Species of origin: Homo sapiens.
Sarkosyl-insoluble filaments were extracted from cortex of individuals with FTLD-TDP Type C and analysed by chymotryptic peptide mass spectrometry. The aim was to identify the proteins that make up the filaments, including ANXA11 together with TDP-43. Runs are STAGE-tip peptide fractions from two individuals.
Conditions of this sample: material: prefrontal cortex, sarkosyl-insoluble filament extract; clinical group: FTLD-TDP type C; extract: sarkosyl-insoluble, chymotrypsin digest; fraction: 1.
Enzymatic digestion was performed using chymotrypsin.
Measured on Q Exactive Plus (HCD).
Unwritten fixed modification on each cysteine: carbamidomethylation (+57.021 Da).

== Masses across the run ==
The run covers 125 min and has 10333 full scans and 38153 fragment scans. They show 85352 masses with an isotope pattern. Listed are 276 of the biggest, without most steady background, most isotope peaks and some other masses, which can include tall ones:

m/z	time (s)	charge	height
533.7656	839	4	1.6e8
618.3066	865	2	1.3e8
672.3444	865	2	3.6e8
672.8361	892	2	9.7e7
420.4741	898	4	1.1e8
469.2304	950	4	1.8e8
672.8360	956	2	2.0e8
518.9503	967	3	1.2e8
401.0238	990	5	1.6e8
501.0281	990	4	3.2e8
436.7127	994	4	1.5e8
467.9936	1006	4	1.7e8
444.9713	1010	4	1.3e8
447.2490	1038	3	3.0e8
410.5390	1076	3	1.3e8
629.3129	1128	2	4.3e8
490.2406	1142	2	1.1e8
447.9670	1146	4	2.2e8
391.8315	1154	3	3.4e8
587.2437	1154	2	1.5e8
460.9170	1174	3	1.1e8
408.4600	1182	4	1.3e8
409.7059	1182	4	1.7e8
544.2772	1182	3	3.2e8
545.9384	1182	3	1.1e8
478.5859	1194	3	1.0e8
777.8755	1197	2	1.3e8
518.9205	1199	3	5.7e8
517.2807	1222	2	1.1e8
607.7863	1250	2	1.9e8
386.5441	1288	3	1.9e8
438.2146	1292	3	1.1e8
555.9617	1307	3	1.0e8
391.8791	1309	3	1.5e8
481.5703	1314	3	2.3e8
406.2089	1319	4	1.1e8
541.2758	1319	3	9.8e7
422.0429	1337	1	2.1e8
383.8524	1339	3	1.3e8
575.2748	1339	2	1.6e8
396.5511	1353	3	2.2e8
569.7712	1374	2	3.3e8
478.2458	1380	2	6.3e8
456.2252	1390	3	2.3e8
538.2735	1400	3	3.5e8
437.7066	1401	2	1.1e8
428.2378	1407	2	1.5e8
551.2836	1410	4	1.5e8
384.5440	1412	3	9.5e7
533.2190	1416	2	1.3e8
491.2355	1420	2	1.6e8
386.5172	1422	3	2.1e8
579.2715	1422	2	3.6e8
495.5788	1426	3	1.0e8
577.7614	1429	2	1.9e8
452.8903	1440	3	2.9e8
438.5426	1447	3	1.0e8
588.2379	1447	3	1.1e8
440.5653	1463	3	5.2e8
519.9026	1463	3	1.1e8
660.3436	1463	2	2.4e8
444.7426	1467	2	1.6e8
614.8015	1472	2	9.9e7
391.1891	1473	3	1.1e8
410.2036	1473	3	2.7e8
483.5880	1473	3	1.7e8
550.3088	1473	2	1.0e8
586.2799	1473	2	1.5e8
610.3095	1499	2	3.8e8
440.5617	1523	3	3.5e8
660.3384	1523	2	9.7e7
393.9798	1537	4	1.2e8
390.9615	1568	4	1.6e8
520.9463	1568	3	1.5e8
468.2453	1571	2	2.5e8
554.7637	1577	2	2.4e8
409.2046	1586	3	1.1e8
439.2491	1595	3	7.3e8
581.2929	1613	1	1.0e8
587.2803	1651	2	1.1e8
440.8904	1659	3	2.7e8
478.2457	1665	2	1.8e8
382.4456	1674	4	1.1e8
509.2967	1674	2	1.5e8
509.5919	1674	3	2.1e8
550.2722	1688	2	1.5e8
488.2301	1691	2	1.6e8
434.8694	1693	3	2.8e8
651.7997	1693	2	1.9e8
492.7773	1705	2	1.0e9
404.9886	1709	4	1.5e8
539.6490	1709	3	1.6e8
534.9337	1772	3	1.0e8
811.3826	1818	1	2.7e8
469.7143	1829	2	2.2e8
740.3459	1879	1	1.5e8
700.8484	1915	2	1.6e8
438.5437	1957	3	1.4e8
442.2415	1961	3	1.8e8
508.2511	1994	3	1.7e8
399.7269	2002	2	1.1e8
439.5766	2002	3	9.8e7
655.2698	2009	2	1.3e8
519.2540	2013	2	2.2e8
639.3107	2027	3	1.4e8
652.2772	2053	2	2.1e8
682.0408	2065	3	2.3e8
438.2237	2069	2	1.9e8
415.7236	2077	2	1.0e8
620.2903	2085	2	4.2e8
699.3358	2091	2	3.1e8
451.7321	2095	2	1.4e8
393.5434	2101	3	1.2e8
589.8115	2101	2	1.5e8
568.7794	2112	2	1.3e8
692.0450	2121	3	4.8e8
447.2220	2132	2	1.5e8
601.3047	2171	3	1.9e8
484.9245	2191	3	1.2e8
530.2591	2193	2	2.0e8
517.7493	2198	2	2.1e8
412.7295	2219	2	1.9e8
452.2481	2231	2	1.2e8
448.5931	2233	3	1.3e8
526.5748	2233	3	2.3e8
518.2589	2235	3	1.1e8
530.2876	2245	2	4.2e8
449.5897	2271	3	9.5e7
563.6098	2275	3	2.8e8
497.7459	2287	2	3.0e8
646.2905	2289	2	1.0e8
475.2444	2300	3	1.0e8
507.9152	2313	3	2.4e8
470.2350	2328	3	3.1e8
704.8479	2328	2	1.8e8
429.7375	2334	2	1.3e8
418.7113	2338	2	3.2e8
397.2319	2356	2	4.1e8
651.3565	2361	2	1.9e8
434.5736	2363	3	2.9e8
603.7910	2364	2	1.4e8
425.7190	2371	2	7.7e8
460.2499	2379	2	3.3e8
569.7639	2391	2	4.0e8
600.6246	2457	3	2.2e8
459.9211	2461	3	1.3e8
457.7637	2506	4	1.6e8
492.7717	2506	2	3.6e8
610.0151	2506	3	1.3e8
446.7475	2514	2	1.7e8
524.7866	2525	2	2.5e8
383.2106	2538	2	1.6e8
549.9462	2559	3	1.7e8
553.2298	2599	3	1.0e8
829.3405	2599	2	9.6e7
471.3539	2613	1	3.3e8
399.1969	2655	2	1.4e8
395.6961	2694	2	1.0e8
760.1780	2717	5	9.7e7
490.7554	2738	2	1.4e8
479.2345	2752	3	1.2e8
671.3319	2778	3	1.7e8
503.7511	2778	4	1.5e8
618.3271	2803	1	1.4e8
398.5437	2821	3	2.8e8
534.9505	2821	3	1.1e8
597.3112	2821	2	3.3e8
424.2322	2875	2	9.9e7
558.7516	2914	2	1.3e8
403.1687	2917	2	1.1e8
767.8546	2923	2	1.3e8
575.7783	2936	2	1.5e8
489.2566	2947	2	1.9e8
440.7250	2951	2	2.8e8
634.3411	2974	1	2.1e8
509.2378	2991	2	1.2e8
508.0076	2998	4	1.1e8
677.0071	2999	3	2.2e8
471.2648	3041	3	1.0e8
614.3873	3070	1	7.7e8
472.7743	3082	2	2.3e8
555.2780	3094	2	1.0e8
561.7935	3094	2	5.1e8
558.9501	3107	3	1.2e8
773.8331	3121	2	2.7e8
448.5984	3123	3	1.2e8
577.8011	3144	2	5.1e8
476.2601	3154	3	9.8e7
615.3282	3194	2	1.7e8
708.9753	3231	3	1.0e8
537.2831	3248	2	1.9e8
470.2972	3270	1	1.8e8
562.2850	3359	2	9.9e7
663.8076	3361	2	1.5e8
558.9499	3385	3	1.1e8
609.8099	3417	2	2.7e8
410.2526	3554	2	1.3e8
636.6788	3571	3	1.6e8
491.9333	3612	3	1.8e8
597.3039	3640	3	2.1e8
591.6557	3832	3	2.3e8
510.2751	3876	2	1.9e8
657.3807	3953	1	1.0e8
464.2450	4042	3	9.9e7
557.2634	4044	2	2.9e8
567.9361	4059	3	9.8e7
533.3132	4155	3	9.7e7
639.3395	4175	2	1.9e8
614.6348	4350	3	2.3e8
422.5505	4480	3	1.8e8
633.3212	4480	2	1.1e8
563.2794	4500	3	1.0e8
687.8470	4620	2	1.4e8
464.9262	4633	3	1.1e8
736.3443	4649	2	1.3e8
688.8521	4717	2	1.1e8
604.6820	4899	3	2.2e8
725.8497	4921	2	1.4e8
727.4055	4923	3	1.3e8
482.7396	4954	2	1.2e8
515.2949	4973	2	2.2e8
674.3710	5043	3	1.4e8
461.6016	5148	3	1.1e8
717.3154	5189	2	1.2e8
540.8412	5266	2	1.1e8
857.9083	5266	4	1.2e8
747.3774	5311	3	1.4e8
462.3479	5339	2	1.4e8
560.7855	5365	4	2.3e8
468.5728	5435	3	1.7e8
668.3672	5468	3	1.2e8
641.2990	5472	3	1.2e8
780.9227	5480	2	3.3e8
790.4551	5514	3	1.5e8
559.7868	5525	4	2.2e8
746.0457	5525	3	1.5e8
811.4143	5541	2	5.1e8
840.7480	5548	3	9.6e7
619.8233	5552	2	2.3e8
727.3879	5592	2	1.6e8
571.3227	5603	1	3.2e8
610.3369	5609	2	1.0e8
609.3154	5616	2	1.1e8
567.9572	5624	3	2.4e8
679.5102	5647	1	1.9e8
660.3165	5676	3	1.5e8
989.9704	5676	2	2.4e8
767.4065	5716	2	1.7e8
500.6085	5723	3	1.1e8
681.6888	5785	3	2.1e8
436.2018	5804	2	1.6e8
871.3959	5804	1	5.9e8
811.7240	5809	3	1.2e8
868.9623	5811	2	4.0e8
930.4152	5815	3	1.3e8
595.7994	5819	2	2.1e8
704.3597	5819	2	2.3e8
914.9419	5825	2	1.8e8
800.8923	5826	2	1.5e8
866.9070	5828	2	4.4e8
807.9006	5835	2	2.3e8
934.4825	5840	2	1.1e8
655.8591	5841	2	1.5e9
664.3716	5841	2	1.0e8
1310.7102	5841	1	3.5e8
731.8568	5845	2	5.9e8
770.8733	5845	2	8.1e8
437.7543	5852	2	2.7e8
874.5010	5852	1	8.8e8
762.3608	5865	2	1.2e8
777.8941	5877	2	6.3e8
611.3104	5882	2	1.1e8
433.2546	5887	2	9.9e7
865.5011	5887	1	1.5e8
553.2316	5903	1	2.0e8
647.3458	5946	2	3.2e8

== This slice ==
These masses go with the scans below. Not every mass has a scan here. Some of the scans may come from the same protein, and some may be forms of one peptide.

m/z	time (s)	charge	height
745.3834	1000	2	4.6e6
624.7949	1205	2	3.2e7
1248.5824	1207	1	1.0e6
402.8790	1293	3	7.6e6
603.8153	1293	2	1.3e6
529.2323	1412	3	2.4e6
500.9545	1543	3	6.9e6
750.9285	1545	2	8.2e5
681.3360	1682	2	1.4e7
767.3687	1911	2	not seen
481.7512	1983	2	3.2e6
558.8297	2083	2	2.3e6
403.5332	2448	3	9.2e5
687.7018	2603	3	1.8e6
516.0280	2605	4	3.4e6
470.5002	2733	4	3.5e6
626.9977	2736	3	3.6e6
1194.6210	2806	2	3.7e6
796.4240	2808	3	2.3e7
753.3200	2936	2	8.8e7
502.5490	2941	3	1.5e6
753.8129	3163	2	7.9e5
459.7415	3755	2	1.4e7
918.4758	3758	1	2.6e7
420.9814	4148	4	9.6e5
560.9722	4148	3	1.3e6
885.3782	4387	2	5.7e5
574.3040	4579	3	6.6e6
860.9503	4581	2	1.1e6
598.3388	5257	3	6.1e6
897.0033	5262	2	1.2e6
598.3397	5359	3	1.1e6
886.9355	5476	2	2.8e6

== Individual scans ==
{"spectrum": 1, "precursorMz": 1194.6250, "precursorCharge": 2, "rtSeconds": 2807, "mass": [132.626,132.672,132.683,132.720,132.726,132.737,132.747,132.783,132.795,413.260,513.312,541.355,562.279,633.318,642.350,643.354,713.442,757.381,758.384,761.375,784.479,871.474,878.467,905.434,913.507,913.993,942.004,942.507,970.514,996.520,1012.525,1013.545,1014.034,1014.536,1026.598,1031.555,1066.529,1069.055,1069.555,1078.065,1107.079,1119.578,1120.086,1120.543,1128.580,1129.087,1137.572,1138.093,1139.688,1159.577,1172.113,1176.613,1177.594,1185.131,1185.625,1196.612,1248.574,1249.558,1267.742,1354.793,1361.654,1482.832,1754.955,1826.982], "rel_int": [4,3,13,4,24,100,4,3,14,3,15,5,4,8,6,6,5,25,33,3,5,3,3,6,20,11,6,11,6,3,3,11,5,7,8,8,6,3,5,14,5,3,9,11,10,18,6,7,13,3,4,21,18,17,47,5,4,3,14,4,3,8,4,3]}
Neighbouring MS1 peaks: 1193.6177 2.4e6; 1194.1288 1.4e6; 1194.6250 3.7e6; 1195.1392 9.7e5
Peak annotations: 413.260 b3 | 541.355 b4 | 562.279 y6 | 633.318 y7 | 713.442 b6 | 761.375 y8 | 784.479 b7 | 905.434 y10 | 913.507 b8 | 942.004 b18++ | 942.507 b18++ iso1 | 970.514 b19++ | 1014.034 b20++ | 1014.536 b20++ iso1 | 1026.598 b9 | 1069.055 b21-H2O++ | 1069.555 b21-NH3++ | 1078.065 b21++ | 1119.578 b22-H2O++ | 1120.086 b22-NH3++ | 1128.580 b22++ | 1129.087 b22++ iso1 | 1139.688 b10 | 1185.131 precursor-H2O++ | 1185.625 precursor-NH3++ | 1248.574 y13 | 1267.742 b11 | 1354.793 b12 | 1361.654 y14 | 1482.832 b13 | 1754.955 b16
First choice: KQRKTAAELLQSQGSQAGGSQTL with an M+1 precursor (confidence 0.90)
Protein: Septin-6 (SEPTIN6, Q14141)

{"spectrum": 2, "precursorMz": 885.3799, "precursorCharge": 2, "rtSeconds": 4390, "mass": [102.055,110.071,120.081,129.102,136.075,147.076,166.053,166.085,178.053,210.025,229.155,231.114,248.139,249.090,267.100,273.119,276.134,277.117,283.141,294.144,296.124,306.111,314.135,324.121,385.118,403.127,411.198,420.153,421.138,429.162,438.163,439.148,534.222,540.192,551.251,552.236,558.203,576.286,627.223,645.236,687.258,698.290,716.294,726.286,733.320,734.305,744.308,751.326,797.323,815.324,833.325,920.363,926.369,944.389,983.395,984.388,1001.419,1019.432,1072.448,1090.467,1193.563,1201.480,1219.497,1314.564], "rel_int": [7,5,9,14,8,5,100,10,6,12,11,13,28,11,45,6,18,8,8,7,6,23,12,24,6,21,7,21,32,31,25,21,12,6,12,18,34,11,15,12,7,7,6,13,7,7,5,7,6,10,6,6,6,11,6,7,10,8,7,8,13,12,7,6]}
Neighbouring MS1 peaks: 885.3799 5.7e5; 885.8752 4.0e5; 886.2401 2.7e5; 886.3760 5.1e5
Peak annotations: 102.055 immonium E | 120.081 immonium F | 166.053 y1 | 248.139 a2 | 249.090 y2-H2O | 267.100 y2 | 273.119 internal NGT | 276.134 b2 | 296.124 internal PTD-H2O | 306.111 y3-H2O | 314.135 internal PTD | 324.121 y3 | 420.153 y4-H2O | 421.138 y4-NH3 | 429.162 internal PTDD | 438.163 y4 | 534.222 y5-NH3 | 551.251 y5 | 558.203 internal PTDDE | 645.236 internal PTDDES | 687.258 b6-NH3 | 733.320 y7-H2O | 734.305 y7-NH3 | 751.326 y7 | 815.324 b7-H2O | 833.325 b7 | 920.363 b8 | 1001.419 b9-H2O | 1019.432 b9 | 1072.448 b10-H2O | 1090.467 b10 | 1219.497 b11 | 1314.564 b12-H2O
First choice: QFPTDDESVAEINGTM(ox) (confidence 0.99)
Protein: Septin-6 (SEPTIN6, Q14141)

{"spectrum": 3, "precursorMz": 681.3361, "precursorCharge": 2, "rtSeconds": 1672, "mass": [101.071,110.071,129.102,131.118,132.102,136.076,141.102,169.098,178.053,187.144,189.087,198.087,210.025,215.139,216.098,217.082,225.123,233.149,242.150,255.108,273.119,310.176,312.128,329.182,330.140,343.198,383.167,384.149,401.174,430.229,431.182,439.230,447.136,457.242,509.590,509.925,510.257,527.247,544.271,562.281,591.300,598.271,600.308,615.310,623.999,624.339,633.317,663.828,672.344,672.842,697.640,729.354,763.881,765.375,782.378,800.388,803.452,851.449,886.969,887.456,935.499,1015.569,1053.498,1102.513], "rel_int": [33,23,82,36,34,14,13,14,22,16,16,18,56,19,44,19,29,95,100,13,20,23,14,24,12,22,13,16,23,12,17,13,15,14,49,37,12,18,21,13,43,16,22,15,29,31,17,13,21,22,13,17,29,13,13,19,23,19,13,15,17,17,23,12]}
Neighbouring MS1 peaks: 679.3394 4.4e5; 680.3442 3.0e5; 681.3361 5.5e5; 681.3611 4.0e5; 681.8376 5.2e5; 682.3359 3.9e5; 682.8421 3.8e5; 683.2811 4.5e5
Peak annotations: 101.071 immonium Q | 132.102 y1 | 215.139 y2-H2O | 225.123 b2-NH3 | 233.149 y2 | 242.150 b2 | 255.108 internal SQG-H2O | 273.119 internal SQG | 329.182 b3 | 330.140 internal GGSQ | 343.198 y3-H2O | 401.174 internal QSQG | 430.229 y4-H2O | 439.230 b4-H2O | 457.242 b4 | 544.271 y6-H2O | 562.281 y6 | 615.310 y7-H2O | 633.317 y7 | 729.354 b7 | 782.378 b8-H2O | 800.388 b8 | 1102.513 y12-H2O
First choice: LQSQGSQAGGSQTL (confidence 0.99)
Protein: Septin-6 (SEPTIN6, Q14141)

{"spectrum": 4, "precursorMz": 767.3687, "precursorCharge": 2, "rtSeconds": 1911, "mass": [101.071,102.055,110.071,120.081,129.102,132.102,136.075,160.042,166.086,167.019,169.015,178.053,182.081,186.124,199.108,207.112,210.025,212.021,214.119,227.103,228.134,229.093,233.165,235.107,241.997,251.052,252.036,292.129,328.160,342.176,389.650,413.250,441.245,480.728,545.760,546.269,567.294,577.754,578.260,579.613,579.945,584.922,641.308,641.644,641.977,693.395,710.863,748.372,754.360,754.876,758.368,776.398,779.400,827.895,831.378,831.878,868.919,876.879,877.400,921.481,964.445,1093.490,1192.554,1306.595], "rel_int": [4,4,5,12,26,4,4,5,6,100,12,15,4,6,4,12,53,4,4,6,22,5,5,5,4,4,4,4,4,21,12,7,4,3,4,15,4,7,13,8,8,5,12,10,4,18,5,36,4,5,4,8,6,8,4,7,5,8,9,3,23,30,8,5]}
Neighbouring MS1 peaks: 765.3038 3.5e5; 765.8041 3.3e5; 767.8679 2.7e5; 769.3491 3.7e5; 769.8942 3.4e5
Peak annotations: 101.071 immonium Q | 102.055 immonium E | 136.075 immonium Y | 182.081 y1 | 228.134 b2 | 292.129 y2-H2O | 328.160 internal NNV | 342.176 b3 | 413.250 a4 | 441.245 b4 | 567.294 internal PGRGAQ | 748.372 y7 | 758.368 precursor-H2O++ | 964.445 y9 | 1093.490 y10 | 1192.554 y11 | 1306.595 y12
First choice: INNVESEPGRGAQY (confidence 0.99)
Protein: Large ribosomal subunit protein uL2m (MRPL2, Q5T653)

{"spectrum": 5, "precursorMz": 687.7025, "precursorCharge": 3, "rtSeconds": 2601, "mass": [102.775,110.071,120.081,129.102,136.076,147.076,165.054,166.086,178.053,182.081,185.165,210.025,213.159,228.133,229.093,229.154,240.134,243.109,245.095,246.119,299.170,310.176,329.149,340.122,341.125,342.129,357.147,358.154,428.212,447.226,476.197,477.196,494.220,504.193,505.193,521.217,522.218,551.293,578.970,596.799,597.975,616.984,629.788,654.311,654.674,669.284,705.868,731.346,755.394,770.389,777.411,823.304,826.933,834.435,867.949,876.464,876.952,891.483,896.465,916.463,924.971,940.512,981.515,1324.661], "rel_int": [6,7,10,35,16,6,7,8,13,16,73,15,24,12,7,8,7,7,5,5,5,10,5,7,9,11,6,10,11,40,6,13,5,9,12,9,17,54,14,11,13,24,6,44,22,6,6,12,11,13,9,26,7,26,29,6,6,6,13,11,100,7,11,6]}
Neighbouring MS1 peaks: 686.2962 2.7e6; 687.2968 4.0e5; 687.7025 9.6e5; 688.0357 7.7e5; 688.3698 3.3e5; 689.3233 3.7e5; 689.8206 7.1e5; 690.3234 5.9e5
Peak annotations: 136.076 immonium Y | 147.076 y2-NH3++ | 182.081 y1 | 185.165 a2 | 213.159 b2 | 228.133 internal LGG | 310.176 y2 | 597.975 y17+++ | 616.984 y18+++ | 654.674 y19+++ | 705.868 b15++ | 755.394 y13++ | 867.949 y16++ | 876.464 b18++ | 896.465 y17++ | 916.463 y18-NH3++ | 924.971 y18++ | 940.512 b19++ | 981.515 y19++ | 1324.661 y11
First choice: VLGGPGAGKGTQCARIVEKY (confidence 0.90)
Protein: UMP-CMP kinase (CMPK1, P30085)

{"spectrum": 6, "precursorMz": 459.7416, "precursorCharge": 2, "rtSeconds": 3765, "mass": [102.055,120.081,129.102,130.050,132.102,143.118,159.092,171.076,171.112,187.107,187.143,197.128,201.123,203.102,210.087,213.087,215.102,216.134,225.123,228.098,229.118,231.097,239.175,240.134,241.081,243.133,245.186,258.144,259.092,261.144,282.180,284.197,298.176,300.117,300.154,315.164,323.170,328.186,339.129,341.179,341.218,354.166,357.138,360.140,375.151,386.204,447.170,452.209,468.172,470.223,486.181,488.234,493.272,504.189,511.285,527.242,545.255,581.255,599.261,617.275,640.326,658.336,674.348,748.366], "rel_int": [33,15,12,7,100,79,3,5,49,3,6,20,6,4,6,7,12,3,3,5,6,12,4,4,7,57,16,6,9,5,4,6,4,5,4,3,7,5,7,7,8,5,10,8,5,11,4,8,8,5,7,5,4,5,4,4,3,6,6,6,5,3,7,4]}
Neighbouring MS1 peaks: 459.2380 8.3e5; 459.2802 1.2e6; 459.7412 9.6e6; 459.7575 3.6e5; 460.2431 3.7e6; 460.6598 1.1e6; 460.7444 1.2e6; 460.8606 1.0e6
Peak annotations: 102.055 immonium E | 132.102 y1 | 143.118 a2 | 171.112 b2 | 203.102 internal TE-CO | 213.087 internal TE-H2O | 231.097 internal TE | 240.134 internal IGS-H2O | 241.081 internal EE-H2O | 243.133 y2-H2O | 258.144 internal IGS | 259.092 internal EE | 261.144 y2 | 284.197 b3 | 341.218 b4 | 360.140 internal TEE | 375.151 internal GSTE | 447.170 internal STEE | 511.285 b6-H2O | 617.275 y6-H2O | 640.326 b7-H2O | 658.336 b7 | 748.366 y7
First choice: AVIGSTEEL (confidence 0.85) or none of these (confidence 0.15)
Protein: Septin-6 (SEPTIN6, Q14141)

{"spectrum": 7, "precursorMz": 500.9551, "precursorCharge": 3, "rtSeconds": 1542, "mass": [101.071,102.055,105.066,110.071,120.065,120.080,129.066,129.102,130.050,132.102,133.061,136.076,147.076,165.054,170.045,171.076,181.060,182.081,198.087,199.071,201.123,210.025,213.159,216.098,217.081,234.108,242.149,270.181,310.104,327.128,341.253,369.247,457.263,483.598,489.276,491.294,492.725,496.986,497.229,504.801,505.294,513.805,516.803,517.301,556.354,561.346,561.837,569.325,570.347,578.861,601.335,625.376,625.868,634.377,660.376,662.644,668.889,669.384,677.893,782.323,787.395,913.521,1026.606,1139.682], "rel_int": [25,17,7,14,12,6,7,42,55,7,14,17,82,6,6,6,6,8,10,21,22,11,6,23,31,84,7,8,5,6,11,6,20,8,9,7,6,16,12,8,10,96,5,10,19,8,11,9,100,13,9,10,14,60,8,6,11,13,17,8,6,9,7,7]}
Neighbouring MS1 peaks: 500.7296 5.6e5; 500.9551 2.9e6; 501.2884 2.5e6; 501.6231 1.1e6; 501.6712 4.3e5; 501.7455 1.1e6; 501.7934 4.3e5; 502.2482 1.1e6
Peak annotations: 101.071 immonium Q | 102.055 immonium E | 120.080 b2-H2O++ | 129.066 y1-H2O | 130.050 y1-NH3 | 147.076 y1 | 216.098 y2-H2O | 217.081 y2-NH3 | 234.108 y2 | 242.149 internal LQ | 457.263 b8++ | 504.801 b9-H2O++ | 505.294 b9-NH3++ | 513.805 b9++ | 561.346 b10-H2O++ | 561.837 b10-NH3++ | 570.347 b10++ | 625.376 b5-NH3 | 625.868 b11-NH3++ | 634.377 b11++ | 668.889 b12-H2O++ | 669.384 b12-NH3++ | 677.893 b12++ | 913.521 b8 | 1026.606 b9 | 1139.682 b10
First choice: KQRKTAAELLQSQ (confidence 0.90)
Protein: Septin-6 (SEPTIN6, Q14141)

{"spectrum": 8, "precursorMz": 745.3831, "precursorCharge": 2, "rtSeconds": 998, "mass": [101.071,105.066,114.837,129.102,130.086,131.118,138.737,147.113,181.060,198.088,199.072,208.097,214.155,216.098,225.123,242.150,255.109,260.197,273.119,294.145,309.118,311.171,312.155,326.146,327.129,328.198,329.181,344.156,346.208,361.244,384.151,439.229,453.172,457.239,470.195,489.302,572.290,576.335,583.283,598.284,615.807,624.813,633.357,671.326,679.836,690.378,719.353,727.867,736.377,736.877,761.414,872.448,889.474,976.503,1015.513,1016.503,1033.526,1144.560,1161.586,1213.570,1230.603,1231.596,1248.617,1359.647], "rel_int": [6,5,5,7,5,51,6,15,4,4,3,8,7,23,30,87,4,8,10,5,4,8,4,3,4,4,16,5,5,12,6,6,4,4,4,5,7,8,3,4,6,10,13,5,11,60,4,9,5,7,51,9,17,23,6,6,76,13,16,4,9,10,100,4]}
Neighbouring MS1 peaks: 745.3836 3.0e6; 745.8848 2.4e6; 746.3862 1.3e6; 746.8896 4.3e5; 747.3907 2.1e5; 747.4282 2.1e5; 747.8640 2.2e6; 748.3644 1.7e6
Compared with scan 3, this peptide measures about 128.09 Da heavier. Recurring here: scan 3's b2, b3 and b4. Moved by the same mass: scan 3's y1 to 260.197 (y2 here), y2 to 361.244 (y3 here), y6 to 690.378 (y7 here), y7 to 761.414 (y8 here).
Peak annotations: 101.071 immonium Q | 129.102 y1-H2O | 130.086 y1-NH3 | 147.113 y1 | 198.088 internal QS-H2O | 214.155 a2 | 216.098 internal QS | 225.123 b2-NH3 | 242.150 b2 | 255.109 internal SQG-H2O | 260.197 y2 | 273.119 internal SQG | 311.171 b3-H2O | 312.155 b3-NH3 | 326.146 internal QSQ-H2O | 329.181 b3 | 344.156 internal QSQ | 361.244 y3 | 439.229 b4-H2O | 457.239 b4 | 489.302 y4 | 572.290 y12-H2O++ | 576.335 y5 | 583.283 b6-H2O | 615.807 y13-H2O++ | 624.813 y13++ | 633.357 y6 | 679.836 y14-H2O++ | 690.378 y7 | 736.377 precursor-H2O++ | 736.877 precursor-NH3++ | 761.414 y8 | 872.448 y9-NH3 | 889.474 y9 | 976.503 y10 | 1015.513 y11-H2O | 1016.503 y11-NH3 | 1033.526 y11 | 1144.560 y12-NH3 | 1161.586 y12 | 1230.603 y13-H2O | 1231.596 y13-NH3 | 1248.617 y13 | 1359.647 y14-NH3
First choice: LQSQGSQAGGSQTLK (confidence 0.99)
Protein: Septin-6 (SEPTIN6, Q14141)

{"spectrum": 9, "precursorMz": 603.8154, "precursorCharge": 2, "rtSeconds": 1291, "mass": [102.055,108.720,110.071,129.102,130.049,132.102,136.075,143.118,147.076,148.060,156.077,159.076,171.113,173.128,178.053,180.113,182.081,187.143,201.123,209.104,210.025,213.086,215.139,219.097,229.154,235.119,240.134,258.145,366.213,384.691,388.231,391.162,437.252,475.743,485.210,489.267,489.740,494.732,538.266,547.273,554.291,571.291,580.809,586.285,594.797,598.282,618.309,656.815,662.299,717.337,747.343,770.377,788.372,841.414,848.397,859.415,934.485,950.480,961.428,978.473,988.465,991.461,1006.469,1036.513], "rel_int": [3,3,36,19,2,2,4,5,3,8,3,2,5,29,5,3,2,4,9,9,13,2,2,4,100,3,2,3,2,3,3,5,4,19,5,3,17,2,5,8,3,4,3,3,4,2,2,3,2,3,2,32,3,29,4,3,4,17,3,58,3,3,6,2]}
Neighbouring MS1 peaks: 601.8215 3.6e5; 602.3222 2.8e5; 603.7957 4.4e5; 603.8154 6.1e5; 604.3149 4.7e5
Peak annotations: 102.055 immonium E | 110.071 immonium H | 132.102 y1 | 143.118 a2 | 171.113 b2 | 209.104 internal AH | 229.154 y2 | 235.119 internal HP | 366.213 y3 | 437.252 y4 | 489.740 b10++ | 538.266 b11++ | 770.377 b8 | 841.414 b9 | 950.480 a10 | 978.473 b10 | 1036.513 y10
First choice: AVAAREGDAHPL (confidence 0.90)
Protein: Large ribosomal subunit protein uL2m (MRPL2, Q5T653)

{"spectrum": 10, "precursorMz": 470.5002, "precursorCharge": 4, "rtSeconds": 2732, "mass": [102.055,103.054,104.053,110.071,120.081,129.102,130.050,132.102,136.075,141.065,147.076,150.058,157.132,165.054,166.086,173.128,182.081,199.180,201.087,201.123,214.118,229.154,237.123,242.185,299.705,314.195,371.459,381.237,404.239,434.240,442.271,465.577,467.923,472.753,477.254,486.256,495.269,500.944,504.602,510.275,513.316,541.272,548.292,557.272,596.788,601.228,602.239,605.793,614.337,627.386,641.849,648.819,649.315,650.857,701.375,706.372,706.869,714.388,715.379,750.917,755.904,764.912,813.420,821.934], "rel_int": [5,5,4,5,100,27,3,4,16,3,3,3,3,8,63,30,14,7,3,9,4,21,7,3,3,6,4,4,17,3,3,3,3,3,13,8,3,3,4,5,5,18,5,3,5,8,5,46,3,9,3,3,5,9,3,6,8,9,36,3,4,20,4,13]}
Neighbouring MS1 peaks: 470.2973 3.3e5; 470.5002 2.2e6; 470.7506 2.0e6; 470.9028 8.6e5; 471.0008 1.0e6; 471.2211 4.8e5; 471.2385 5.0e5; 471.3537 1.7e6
Peak annotations: 102.055 immonium E | 120.081 immonium F | 166.086 y1 | 173.128 internal SL-CO | 201.123 internal SL | 214.118 internal VN | 237.123 y2 | 242.185 b2 | 434.240 b11+++ | 477.254 b12+++ | 486.256 b4 | 510.275 b13+++ | 548.292 b14+++ | 641.849 b11-H2O++ | 650.857 b11++ | 706.372 b12-H2O++ | 706.869 b12-NH3++ | 715.379 b12++ | 755.904 b13-H2O++ | 764.912 b13++ | 813.420 b14-NH3++ | 821.934 b14++
First choice: KLEDKKKSLDDEVNAF (confidence 0.90)
Protein: Septin-6 (SEPTIN6, Q14141)

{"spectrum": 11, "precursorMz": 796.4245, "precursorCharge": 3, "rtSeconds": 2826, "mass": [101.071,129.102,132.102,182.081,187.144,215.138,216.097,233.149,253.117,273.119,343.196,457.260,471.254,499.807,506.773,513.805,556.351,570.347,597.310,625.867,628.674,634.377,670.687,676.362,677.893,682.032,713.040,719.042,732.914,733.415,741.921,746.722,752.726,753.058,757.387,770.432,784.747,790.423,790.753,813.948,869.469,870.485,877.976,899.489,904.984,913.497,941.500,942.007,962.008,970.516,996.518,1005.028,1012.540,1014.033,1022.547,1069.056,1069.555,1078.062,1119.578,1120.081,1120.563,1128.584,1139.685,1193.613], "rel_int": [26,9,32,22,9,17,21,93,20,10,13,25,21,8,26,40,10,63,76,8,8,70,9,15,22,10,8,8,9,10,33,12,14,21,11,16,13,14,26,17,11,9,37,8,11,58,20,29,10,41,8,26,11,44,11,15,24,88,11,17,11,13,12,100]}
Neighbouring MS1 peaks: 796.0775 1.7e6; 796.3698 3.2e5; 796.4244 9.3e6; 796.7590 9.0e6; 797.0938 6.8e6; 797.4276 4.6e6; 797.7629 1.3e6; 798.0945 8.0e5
Relative to scan 7, the neutral mass is about 886.41 Da heavier. Shared peaks include scan 7's b8++, b9++, b10, b10++, b11++ and b12++.
Peak annotations: 101.071 immonium Q | 132.102 y1 | 215.138 y2-H2O | 216.097 internal QS | 233.149 y2 | 273.119 internal SQG | 343.196 y3-H2O | 457.260 b8++ | 513.805 b9++ | 570.347 b10++ | 625.867 b11-NH3++ | 634.377 b11++ | 677.893 b12++ | 732.914 b13-H2O++ | 733.415 b13-NH3++ | 741.921 b13++ | 770.432 b14++ | 790.423 precursor-H2O+++ | 790.753 precursor-NH3+++ | 813.948 b15++ | 869.469 b16-NH3++ | 877.976 b16++ | 904.984 b17-NH3++ | 913.497 b17++ | 942.007 b18++ | 962.008 b19-NH3++ | 970.516 b19++ | 1005.028 b20-H2O++ | 1014.033 b20++ | 1069.056 b21-H2O++ | 1069.555 b21-NH3++ | 1078.062 b21++ | 1119.578 b22-H2O++ | 1120.081 b22-NH3++ | 1128.584 b22++ | 1139.685 b10
First choice: KQRKTAAELLQSQGSQAGGSQTL (confidence 0.99)
Protein: Septin-6 (SEPTIN6, Q14141)

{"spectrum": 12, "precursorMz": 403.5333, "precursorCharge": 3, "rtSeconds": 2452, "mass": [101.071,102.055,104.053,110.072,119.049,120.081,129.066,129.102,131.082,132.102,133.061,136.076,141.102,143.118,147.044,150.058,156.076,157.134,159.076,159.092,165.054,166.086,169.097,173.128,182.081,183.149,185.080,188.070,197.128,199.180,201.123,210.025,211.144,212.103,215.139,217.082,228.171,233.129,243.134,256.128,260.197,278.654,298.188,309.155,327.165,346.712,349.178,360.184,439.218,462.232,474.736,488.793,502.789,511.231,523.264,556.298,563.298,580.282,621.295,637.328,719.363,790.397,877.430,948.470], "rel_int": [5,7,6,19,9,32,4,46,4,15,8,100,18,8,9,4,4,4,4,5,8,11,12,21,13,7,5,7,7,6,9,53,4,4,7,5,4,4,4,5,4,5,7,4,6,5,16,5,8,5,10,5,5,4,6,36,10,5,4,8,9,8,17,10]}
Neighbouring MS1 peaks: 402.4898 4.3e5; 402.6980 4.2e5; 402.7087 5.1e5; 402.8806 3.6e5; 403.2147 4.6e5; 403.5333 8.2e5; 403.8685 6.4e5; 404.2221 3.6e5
Peak annotations: 110.072 immonium H | 120.081 immonium F | 136.076 immonium Y | 166.086 y1 | 233.129 a2 | 256.128 internal PAS | 278.654 y4++ | 327.165 internal PASA | 349.178 y9+++ | 360.184 y5++ | 439.218 y7++ | 474.736 y8++ | 523.264 y9++ | 556.298 y4 | 719.363 y5 | 790.397 y6 | 877.430 y7 | 948.470 y8
First choice: YPASAYPRHF (confidence 0.99)
Protein: Constitutive coactivator of PPAR-gamma-like protein 1 (FAM120A, Q9NZB2)

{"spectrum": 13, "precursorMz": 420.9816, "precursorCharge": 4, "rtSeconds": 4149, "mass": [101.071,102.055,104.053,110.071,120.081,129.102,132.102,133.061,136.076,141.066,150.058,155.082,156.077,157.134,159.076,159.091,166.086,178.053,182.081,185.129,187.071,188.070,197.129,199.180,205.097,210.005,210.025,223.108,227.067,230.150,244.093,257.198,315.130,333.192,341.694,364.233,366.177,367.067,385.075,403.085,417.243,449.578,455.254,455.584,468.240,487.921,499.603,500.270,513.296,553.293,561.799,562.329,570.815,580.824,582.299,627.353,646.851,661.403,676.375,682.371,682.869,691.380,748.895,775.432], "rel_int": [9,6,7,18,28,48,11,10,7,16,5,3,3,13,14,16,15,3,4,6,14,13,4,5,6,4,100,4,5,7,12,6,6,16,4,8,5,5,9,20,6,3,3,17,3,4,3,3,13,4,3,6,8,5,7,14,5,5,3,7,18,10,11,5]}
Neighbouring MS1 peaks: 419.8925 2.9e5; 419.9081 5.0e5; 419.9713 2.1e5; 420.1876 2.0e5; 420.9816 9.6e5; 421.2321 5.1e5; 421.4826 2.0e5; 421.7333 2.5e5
Peak annotations: 101.071 immonium Q | 110.071 immonium H | 157.134 a2 | 159.091 immonium W | 185.129 b2 | 205.097 y1 | 315.130 internal ADQ | 333.192 y2 | 366.177 internal LDH | 499.603 y12+++ | 513.296 y8++ | 561.799 y9-H2O++ | 562.329 y4 | 570.815 y9++ | 627.353 y10++ | 661.403 y5 | 682.371 y11-H2O++ | 682.869 y11-NH3++ | 691.380 y11++ | 748.895 y12++
First choice: IADQLDHLNVTKKW (confidence 0.99)
Protein: Large ribosomal subunit protein mL63 (MRPL57, Q9BQC6)

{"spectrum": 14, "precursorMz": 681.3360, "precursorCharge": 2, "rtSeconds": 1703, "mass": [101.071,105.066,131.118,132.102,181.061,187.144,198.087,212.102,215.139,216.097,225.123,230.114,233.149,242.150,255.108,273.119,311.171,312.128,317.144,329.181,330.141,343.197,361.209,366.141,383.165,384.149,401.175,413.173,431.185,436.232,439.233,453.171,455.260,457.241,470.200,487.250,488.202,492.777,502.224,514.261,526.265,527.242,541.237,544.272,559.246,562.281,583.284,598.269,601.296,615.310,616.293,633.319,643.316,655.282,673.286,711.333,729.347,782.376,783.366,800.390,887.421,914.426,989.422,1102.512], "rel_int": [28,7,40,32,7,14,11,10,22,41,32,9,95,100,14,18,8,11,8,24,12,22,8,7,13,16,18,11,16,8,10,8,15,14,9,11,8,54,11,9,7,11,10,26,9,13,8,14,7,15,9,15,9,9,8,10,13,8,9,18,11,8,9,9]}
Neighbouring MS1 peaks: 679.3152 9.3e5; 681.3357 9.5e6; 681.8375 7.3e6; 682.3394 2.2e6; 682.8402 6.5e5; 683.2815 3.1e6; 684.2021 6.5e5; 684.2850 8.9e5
The same precursor as scan 3. Shared peaks include that scan's b3, b4, b7, b8, y1, y2, y6 and y7.
Peak annotations: 101.071 immonium Q | 132.102 y1 | 198.087 internal QS-H2O | 212.102 internal QT-H2O | 215.139 y2-H2O | 216.097 internal QS | 225.123 b2-NH3 | 230.114 internal QT | 233.149 y2 | 242.150 b2 | 255.108 internal SQG-H2O | 273.119 internal SQG | 311.171 b3-H2O | 317.144 internal SQT | 329.181 b3 | 330.141 internal GGSQ | 343.197 y3-H2O | 361.209 y3 | 401.175 internal QSQG | 439.233 b4-H2O | 457.241 b4 | 487.250 y5-H2O | 514.261 b5 | 544.272 y6-H2O | 562.281 y6 | 583.284 b6-H2O | 601.296 b6 | 615.310 y7-H2O | 616.293 y7-NH3 | 633.319 y7 | 711.333 b7-H2O | 729.347 b7 | 782.376 b8-H2O | 783.366 b8-NH3 | 800.390 b8 | 887.421 y10-H2O | 914.426 b10 | 1102.512 y12-H2O
First choice: LQSQGSQAGGSQTL (confidence 0.99)
Protein: Septin-6 (SEPTIN6, Q14141)

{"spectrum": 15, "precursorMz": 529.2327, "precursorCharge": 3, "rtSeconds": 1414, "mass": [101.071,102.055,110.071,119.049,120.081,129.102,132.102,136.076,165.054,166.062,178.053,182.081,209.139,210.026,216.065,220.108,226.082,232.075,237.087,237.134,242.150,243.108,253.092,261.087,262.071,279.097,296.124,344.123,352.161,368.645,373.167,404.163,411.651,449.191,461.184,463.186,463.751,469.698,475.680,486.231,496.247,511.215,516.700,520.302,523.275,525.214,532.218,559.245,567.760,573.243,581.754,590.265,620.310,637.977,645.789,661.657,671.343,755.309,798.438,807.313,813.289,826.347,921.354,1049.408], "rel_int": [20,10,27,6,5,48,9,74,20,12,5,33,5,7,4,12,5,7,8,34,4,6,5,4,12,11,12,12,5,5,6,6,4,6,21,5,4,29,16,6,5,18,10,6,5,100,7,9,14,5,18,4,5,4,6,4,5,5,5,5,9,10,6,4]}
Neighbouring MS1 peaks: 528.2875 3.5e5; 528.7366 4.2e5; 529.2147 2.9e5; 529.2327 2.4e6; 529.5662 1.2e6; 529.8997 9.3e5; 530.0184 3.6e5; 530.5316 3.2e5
Peak annotations: 101.071 immonium Q | 110.071 immonium H | 136.076 immonium Y | 182.081 y1 | 209.139 a2 | 237.134 b2 | 242.150 internal QL | 243.108 internal NQ | 253.092 internal HD | 279.097 y2-NH3 | 296.124 y2 | 352.161 b3 | 368.645 b6++ | 404.163 b7++ | 461.184 b8++ | 516.700 b9-NH3++ | 525.214 b9++ | 573.243 b10-NH3++ | 581.754 b10++ | 645.789 b11++ | 807.313 b7 | 921.354 b8
First choice: VHDSCHANQLQNY (confidence 0.99)
Protein: TP53-binding protein 1 (TP53BP1, Q12888)

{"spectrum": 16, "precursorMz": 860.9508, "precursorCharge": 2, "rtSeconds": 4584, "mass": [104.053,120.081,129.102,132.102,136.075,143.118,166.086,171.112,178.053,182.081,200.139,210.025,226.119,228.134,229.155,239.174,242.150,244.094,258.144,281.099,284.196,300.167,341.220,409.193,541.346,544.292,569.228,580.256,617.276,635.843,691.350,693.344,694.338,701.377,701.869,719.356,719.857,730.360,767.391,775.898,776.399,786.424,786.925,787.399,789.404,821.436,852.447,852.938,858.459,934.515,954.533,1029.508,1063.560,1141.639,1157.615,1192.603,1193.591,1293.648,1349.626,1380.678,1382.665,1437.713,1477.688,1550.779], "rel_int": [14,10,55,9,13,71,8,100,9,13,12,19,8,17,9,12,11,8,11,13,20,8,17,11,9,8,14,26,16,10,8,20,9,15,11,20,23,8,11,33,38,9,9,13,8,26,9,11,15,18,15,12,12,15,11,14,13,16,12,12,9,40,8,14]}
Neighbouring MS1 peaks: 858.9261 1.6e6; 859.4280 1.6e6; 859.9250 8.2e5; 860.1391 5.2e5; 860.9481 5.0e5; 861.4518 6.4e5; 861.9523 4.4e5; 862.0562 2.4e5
Relative to scan 6, the neutral mass is about 802.42 Da heavier. The peaks in common include that scan's b2, b3 and b4. Shifted by that mass: scan 6's y1 to 934.515 (y8 here), y2 to 1063.560 (y9 here), y7 to 1550.779 (y14 here).
Peak annotations: 104.053 immonium M | 143.118 a2 | 171.112 b2 | 258.144 internal IGS | 281.099 y2 | 284.196 b3 | 300.167 internal GNK | 341.220 b4 | 409.193 y3 | 580.256 y5 | 693.344 y6 | 719.356 y13++ | 719.857 y13++ iso1 | 767.391 y14-NH3++ | 775.898 y14++ | 776.399 y14++ iso1 | 786.424 b15++ | 786.925 b15++ iso1 | 821.436 y7 | 934.515 y8 | 1063.560 y9 | 1141.639 b11 | 1192.603 y10 | 1293.648 y11 | 1380.678 y12 | 1437.713 y13 | 1550.779 y14
First choice: AVIGSTEELKIGNKMM (confidence 0.99)
Protein: Septin-6 (SEPTIN6, Q14141)

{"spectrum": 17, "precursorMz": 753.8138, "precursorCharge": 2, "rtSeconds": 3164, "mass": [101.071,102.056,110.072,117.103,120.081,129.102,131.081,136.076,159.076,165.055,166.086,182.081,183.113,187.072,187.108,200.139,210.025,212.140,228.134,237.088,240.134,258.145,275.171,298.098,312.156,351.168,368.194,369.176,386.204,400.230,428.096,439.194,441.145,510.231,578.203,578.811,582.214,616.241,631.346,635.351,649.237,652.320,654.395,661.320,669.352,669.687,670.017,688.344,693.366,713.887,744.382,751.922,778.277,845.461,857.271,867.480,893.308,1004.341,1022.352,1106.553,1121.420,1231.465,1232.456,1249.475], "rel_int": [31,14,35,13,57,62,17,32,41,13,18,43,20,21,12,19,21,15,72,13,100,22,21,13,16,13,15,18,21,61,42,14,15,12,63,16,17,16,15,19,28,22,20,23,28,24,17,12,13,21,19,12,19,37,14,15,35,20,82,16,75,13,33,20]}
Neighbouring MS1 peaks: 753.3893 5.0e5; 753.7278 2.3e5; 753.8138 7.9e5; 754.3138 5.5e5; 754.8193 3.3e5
Peak annotations: 101.071 immonium Q | 102.056 immonium E | 110.072 immonium H | 120.081 immonium F | 131.081 a2 | 159.076 b2 | 166.086 y1 | 200.139 internal VQ-CO | 228.134 internal VQ | 240.134 b3-H2O | 258.145 b3 | 298.098 internal HC | 368.194 b4-H2O | 369.176 b4-NH3 | 386.204 b4 | 441.145 y3 | 578.203 y4 | 616.241 y10-H2O++ | 649.237 y5 | 778.277 y6 | 893.308 y7 | 1004.341 y8-H2O | 1022.352 y8 | 1121.420 y9 | 1231.465 y10-H2O | 1232.456 y10-NH3 | 1249.475 y10
First choice: GTVQVEN(deam)EAHCDF (confidence 0.99)
Protein: Septin-6 (SEPTIN6, Q14141)

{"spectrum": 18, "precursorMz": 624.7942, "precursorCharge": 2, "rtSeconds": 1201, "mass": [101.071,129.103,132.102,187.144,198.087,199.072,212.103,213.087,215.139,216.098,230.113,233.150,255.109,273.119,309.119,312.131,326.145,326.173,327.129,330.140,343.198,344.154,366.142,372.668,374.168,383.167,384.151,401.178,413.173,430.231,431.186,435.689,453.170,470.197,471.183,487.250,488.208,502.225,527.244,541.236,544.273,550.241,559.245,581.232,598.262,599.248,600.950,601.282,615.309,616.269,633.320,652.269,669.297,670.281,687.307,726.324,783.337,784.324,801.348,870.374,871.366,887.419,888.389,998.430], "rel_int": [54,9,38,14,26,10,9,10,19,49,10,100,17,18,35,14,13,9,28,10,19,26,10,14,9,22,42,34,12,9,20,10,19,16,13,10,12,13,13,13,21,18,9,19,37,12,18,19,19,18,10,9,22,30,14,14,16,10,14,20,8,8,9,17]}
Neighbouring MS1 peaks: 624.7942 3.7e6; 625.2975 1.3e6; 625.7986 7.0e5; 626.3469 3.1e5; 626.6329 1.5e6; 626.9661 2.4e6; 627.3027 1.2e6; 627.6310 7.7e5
Against scan 14, the neutral mass is about 113.08 Da lighter. Shared peaks include scan 14's y1, y2 and y7. Shifted by that mass: that scan's b3 to 216.098 (b2 here), b4 to 344.154 (b3 here), b5 to 401.178 (b4 here), b6 to 488.208 (b5 here), b7 to 616.269 (b6 here).
Peak annotations: 101.071 a1 | 132.102 y1 | 198.087 b2-H2O | 199.072 b2-NH3 | 212.103 internal QT-H2O | 215.139 y2-H2O | 216.098 b2 | 230.113 internal QT | 233.150 y2 | 255.109 internal SQG-H2O | 273.119 internal SQG | 326.145 b3-H2O | 327.129 b3-NH3 | 330.140 internal GGSQ | 343.198 y3-H2O | 344.154 b3 | 374.168 internal GSQT | 383.167 b4-H2O | 384.151 b4-NH3 | 401.178 b4 | 430.231 y4-H2O | 470.197 b5-H2O | 471.183 b5-NH3 | 487.250 y5-H2O | 488.208 b5 | 544.273 y6-H2O | 598.262 b6-H2O | 599.248 b6-NH3 | 615.309 y7-H2O | 616.269 b6 | 633.320 y7 | 669.297 b7-H2O | 670.281 b7-NH3 | 687.307 b7 | 783.337 b9-H2O | 784.324 b9-NH3 | 801.348 b9 | 870.374 b10-H2O | 887.419 y10-H2O | 888.389 b10 | 998.430 b11-H2O
First choice: QSQGSQAGGSQTL (confidence 0.99)
Protein: Septin-6 (SEPTIN6, Q14141)

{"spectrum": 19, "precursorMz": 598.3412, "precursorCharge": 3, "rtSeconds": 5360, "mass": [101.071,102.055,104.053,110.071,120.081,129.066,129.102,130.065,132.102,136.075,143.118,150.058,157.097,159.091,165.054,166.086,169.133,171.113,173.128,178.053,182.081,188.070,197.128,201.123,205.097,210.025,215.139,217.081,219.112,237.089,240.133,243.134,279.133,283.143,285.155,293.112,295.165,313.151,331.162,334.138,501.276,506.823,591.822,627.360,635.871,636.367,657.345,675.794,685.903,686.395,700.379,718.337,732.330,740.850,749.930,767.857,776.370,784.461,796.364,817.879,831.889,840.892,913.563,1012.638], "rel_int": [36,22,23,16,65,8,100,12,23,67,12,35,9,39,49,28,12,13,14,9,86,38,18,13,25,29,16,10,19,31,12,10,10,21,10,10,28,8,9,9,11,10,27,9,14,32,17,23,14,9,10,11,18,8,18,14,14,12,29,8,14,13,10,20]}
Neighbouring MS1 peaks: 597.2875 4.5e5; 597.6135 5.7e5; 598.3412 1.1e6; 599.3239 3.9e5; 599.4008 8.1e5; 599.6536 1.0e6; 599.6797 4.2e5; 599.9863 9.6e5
Peak annotations: 101.071 immonium Q | 102.055 immonium E | 136.075 immonium Y | 182.081 y1 | 285.155 internal GVQ | 295.165 y2 | 506.823 b9++ | 627.360 b12-H2O++ | 636.367 b12++ | 685.903 b13++ | 749.930 b14++ | 913.563 b8 | 1012.638 b9
First choice: KIKITSELVSN(deam)GVQIY (confidence 0.80) or none of these (confidence 0.20)
Protein: Septin-6 (SEPTIN6, Q14141), if the peptide is right

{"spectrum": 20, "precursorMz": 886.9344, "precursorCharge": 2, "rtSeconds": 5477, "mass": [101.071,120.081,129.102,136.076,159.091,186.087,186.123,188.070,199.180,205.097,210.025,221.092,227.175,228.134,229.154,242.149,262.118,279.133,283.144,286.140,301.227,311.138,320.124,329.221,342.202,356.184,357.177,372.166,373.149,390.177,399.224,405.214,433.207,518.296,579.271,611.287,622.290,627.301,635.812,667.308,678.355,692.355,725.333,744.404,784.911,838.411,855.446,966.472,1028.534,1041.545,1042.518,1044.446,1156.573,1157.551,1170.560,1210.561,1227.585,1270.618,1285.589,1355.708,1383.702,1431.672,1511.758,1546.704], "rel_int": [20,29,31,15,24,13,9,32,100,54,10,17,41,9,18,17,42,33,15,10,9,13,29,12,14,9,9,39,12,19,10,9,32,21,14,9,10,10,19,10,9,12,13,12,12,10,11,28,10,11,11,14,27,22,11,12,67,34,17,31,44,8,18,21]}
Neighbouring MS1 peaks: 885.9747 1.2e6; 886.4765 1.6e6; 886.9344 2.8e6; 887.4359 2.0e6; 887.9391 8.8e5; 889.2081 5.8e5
Peak annotations: 101.071 immonium Q | 120.081 immonium F | 159.091 immonium W | 186.087 internal QG | 199.180 a2 | 205.097 y1 | 227.175 b2 | 228.134 internal NL | 242.149 internal LQ | 262.118 y2 | 286.140 internal IDG | 320.124 internal DGF | 342.202 b3 | 372.166 y3-H2O | 373.149 y3-NH3 | 390.177 y3 | 399.224 b4 | 433.207 internal IDGF | 611.287 internal PRNQD | 627.301 b11-NH3++ | 635.812 b11++ | 692.355 b12++ | 725.333 internal PRNQDN | 1041.545 b9 | 1156.573 b10 | 1210.561 y10-NH3 | 1227.585 y10 | 1270.618 b11 | 1355.708 a12 | 1383.702 b12 | 1431.672 y12 | 1511.758 b13 | 1546.704 y13
First choice: LIDGFPRNQDNLQGW (confidence 0.99)
Protein: UMP-CMP kinase (CMPK1, P30085)

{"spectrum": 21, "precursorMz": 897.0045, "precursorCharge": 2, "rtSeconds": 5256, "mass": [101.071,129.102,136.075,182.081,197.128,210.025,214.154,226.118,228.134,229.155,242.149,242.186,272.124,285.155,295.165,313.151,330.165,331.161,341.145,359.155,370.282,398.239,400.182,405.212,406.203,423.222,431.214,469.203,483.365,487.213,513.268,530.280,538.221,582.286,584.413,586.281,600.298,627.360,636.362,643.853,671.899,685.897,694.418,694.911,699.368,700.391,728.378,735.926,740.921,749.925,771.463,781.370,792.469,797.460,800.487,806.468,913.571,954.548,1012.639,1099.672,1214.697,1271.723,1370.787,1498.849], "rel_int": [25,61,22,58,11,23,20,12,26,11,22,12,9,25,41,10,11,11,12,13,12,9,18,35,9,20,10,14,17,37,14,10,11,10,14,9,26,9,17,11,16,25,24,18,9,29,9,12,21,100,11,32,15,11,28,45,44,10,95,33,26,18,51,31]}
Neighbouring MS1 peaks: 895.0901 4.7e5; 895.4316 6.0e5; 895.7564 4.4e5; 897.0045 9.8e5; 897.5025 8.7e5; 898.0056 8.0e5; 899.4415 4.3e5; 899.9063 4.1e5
Peak annotations: 101.071 immonium Q | 136.075 immonium Y | 182.081 y1 | 214.154 internal QI-CO | 228.134 internal VQ | 242.149 internal QI | 242.186 b2 | 272.124 internal N(deam)GV | 285.155 internal GVQ | 295.165 y2 | 330.165 internal SEL | 359.155 internal VSN(deam)G | 370.282 b3 | 398.239 internal GVQI | 400.182 internal N(deam)GVQ | 405.212 y3-H2O | 423.222 y3 | 431.214 internal ITSE | 483.365 b4 | 584.413 b5 | 627.360 b12-H2O++ | 636.362 b12++ | 685.897 b13++ | 740.921 b14-H2O++ | 749.925 b14++ | 781.370 y7 | 797.460 b15-H2O++ | 800.487 b7 | 806.468 b15++ | 913.571 b8 | 1012.639 b9 | 1099.672 b10 | 1214.697 b11 | 1271.723 b12 | 1370.787 b13 | 1498.849 b14
First choice: KIKITSELVSN(deam)GVQIY (confidence 0.99)
Protein: Septin-6 (SEPTIN6, Q14141)

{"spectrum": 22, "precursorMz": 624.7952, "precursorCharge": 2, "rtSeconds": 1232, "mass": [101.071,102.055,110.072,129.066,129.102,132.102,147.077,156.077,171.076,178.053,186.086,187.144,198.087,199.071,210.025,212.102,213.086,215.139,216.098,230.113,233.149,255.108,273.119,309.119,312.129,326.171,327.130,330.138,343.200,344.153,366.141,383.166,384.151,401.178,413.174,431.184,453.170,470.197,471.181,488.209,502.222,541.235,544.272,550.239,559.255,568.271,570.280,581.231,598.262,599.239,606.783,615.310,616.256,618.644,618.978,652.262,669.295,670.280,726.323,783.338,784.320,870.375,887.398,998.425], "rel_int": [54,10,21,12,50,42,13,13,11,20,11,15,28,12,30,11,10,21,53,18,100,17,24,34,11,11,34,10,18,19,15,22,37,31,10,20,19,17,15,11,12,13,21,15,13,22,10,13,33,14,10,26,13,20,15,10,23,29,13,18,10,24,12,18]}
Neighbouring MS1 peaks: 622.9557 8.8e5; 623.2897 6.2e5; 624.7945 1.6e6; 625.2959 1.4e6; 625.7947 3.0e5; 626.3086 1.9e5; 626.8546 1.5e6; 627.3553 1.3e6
Same precursor as scan 18. Shared peaks include that scan's b2, b3, b4, b5, y1 and y2.
Peak annotations: 101.071 a1 | 129.066 internal AG | 132.102 y1 | 186.086 internal QG | 198.087 b2-H2O | 199.071 b2-NH3 | 212.102 internal QT-H2O | 215.139 y2-H2O | 216.098 b2 | 230.113 internal QT | 233.149 y2 | 255.108 internal SQG-H2O | 273.119 internal SQG | 327.130 b3-NH3 | 330.138 internal GGSQ | 343.200 y3-H2O | 344.153 b3 | 383.166 b4-H2O | 384.151 b4-NH3 | 401.178 b4 | 470.197 b5-H2O | 471.181 b5-NH3 | 488.209 b5 | 544.272 y6-H2O | 598.262 b6-H2O | 599.239 b6-NH3 | 615.310 y7-H2O | 669.295 b7-H2O | 670.280 b7-NH3 | 726.323 b8-H2O | 783.338 b9-H2O | 784.320 b9-NH3 | 870.375 b10-H2O | 998.425 b11-H2O
First choice: QSQGSQAGGSQTL (confidence 0.99)
Protein: Septin-6 (SEPTIN6, Q14141)

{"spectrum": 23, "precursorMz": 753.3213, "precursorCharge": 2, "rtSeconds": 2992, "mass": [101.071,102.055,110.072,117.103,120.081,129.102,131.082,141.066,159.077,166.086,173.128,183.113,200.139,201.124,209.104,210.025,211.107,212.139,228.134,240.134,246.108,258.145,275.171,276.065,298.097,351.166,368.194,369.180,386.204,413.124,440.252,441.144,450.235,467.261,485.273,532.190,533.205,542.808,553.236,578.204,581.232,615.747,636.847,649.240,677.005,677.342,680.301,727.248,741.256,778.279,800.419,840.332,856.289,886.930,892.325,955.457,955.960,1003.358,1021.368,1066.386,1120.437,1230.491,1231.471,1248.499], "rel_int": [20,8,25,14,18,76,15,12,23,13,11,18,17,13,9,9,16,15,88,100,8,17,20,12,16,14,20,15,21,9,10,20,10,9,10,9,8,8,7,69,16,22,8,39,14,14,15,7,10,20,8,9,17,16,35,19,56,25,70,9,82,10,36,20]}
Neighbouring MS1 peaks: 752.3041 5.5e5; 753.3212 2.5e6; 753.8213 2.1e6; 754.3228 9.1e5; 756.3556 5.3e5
Compared with scan 17, this peptide measures about 0.99 Da lighter. Shared peaks include that scan's b2, b3, b4, y1, y3, y4, y5 and y6. Moved by the same mass: scan 17's y7 to 892.325, y8 to 1021.368, y9 to 1120.437, y10 to 1248.499.
Peak annotations: 101.071 immonium Q | 102.055 immonium E | 110.072 immonium H | 120.081 immonium F | 131.082 a2 | 141.066 b2-H2O | 159.077 b2 | 166.086 y1 | 173.128 internal TV-CO | 183.113 internal TV-H2O | 200.139 internal VQ-CO | 201.124 internal TV | 209.104 internal AH | 228.134 internal VQ | 240.134 b3-H2O | 258.145 b3 | 276.065 internal CD | 298.097 internal HC | 368.194 b4-H2O | 369.180 b4-NH3 | 386.204 b4 | 413.124 internal HCD | 441.144 y3 | 467.261 b5-H2O | 485.273 b5 | 578.204 y4 | 615.747 y10-H2O++ | 649.240 y5 | 778.279 y6 | 892.325 y7 | 1003.358 y8-H2O | 1021.368 y8 | 1120.437 y9 | 1230.491 y10-H2O | 1231.471 y10-NH3 | 1248.499 y10
First choice: GTVQVENEAHCDF (confidence 0.99)
Protein: Septin-6 (SEPTIN6, Q14141)

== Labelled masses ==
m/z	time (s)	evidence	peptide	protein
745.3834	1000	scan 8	LQSQGSQAGGSQTLK	SEPTIN6
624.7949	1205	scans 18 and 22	QSQGSQAGGSQTL	SEPTIN6
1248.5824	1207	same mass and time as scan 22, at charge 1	QSQGSQAGGSQTL	SEPTIN6
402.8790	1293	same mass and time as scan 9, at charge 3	AVAAREGDAHPL	MRPL2
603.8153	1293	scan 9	AVAAREGDAHPL	MRPL2
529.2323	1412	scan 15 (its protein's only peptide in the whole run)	VHDSCHANQLQNY	TP53BP1 (rests on one peptide)
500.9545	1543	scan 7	KQRKTAAELLQSQ	SEPTIN6
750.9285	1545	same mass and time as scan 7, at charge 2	KQRKTAAELLQSQ	SEPTIN6
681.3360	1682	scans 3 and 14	LQSQGSQAGGSQTL	SEPTIN6
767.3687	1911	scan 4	INNVESEPGRGAQY	MRPL2
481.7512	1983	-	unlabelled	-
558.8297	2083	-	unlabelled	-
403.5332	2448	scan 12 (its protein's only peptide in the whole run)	YPASAYPRHF	FAM120A (rests on one peptide)
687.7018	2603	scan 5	VLGGPGAGKGTQCARIVEKY	CMPK1
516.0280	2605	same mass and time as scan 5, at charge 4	VLGGPGAGKGTQCARIVEKY	CMPK1
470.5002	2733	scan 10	KLEDKKKSLDDEVNAF	SEPTIN6
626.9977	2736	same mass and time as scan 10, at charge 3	KLEDKKKSLDDEVNAF	SEPTIN6
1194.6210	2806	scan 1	KQRKTAAELLQSQGSQAGGSQTL with an M+1 precursor	SEPTIN6
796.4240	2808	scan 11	KQRKTAAELLQSQGSQAGGSQTL	SEPTIN6
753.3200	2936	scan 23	GTVQVENEAHCDF	SEPTIN6
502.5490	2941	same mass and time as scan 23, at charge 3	GTVQVENEAHCDF	SEPTIN6
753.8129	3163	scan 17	GTVQVEN(deam)EAHCDF	SEPTIN6
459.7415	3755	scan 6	AVIGSTEEL	SEPTIN6
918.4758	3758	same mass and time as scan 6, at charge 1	AVIGSTEEL	SEPTIN6
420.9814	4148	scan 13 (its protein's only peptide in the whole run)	IADQLDHLNVTKKW	MRPL57 (rests on one peptide)
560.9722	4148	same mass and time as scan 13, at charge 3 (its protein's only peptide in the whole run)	IADQLDHLNVTKKW	MRPL57 (rests on one peptide)
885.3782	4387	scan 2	QFPTDDESVAEINGTM(ox)	SEPTIN6
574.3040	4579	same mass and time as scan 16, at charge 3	AVIGSTEELKIGNKMM	SEPTIN6
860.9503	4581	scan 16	AVIGSTEELKIGNKMM	SEPTIN6
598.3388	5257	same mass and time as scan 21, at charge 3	KIKITSELVSN(deam)GVQIY	SEPTIN6
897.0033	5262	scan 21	KIKITSELVSN(deam)GVQIY	SEPTIN6
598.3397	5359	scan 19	KIKITSELVSN(deam)GVQIY (uncertain)	SEPTIN6, if the peptide is right
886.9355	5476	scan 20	LIDGFPRNQDNLQGW	CMPK1

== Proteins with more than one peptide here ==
- Scans 1, 2, 3, 6, 7, 8, 10, 11, 14, 16, 17, 18, 21, 22 and 23: 11 peptides of Septin-6 (SEPTIN6, Q14141). These scans cover residues 198-229, 236-251, 259-271 and 381-420 of its 434 residues. Scan 19 may belong here too.
- Scans 4 and 9: 2 peptides of Large ribosomal subunit protein uL2m (MRPL2, Q5T653). These scans cover residues 173-184 and 193-206 of its 305 residues.
- Scans 5 and 20: 2 peptides of UMP-CMP kinase (CMPK1, P30085). These scans cover residues 8-27 and 90-104 of its 196 residues.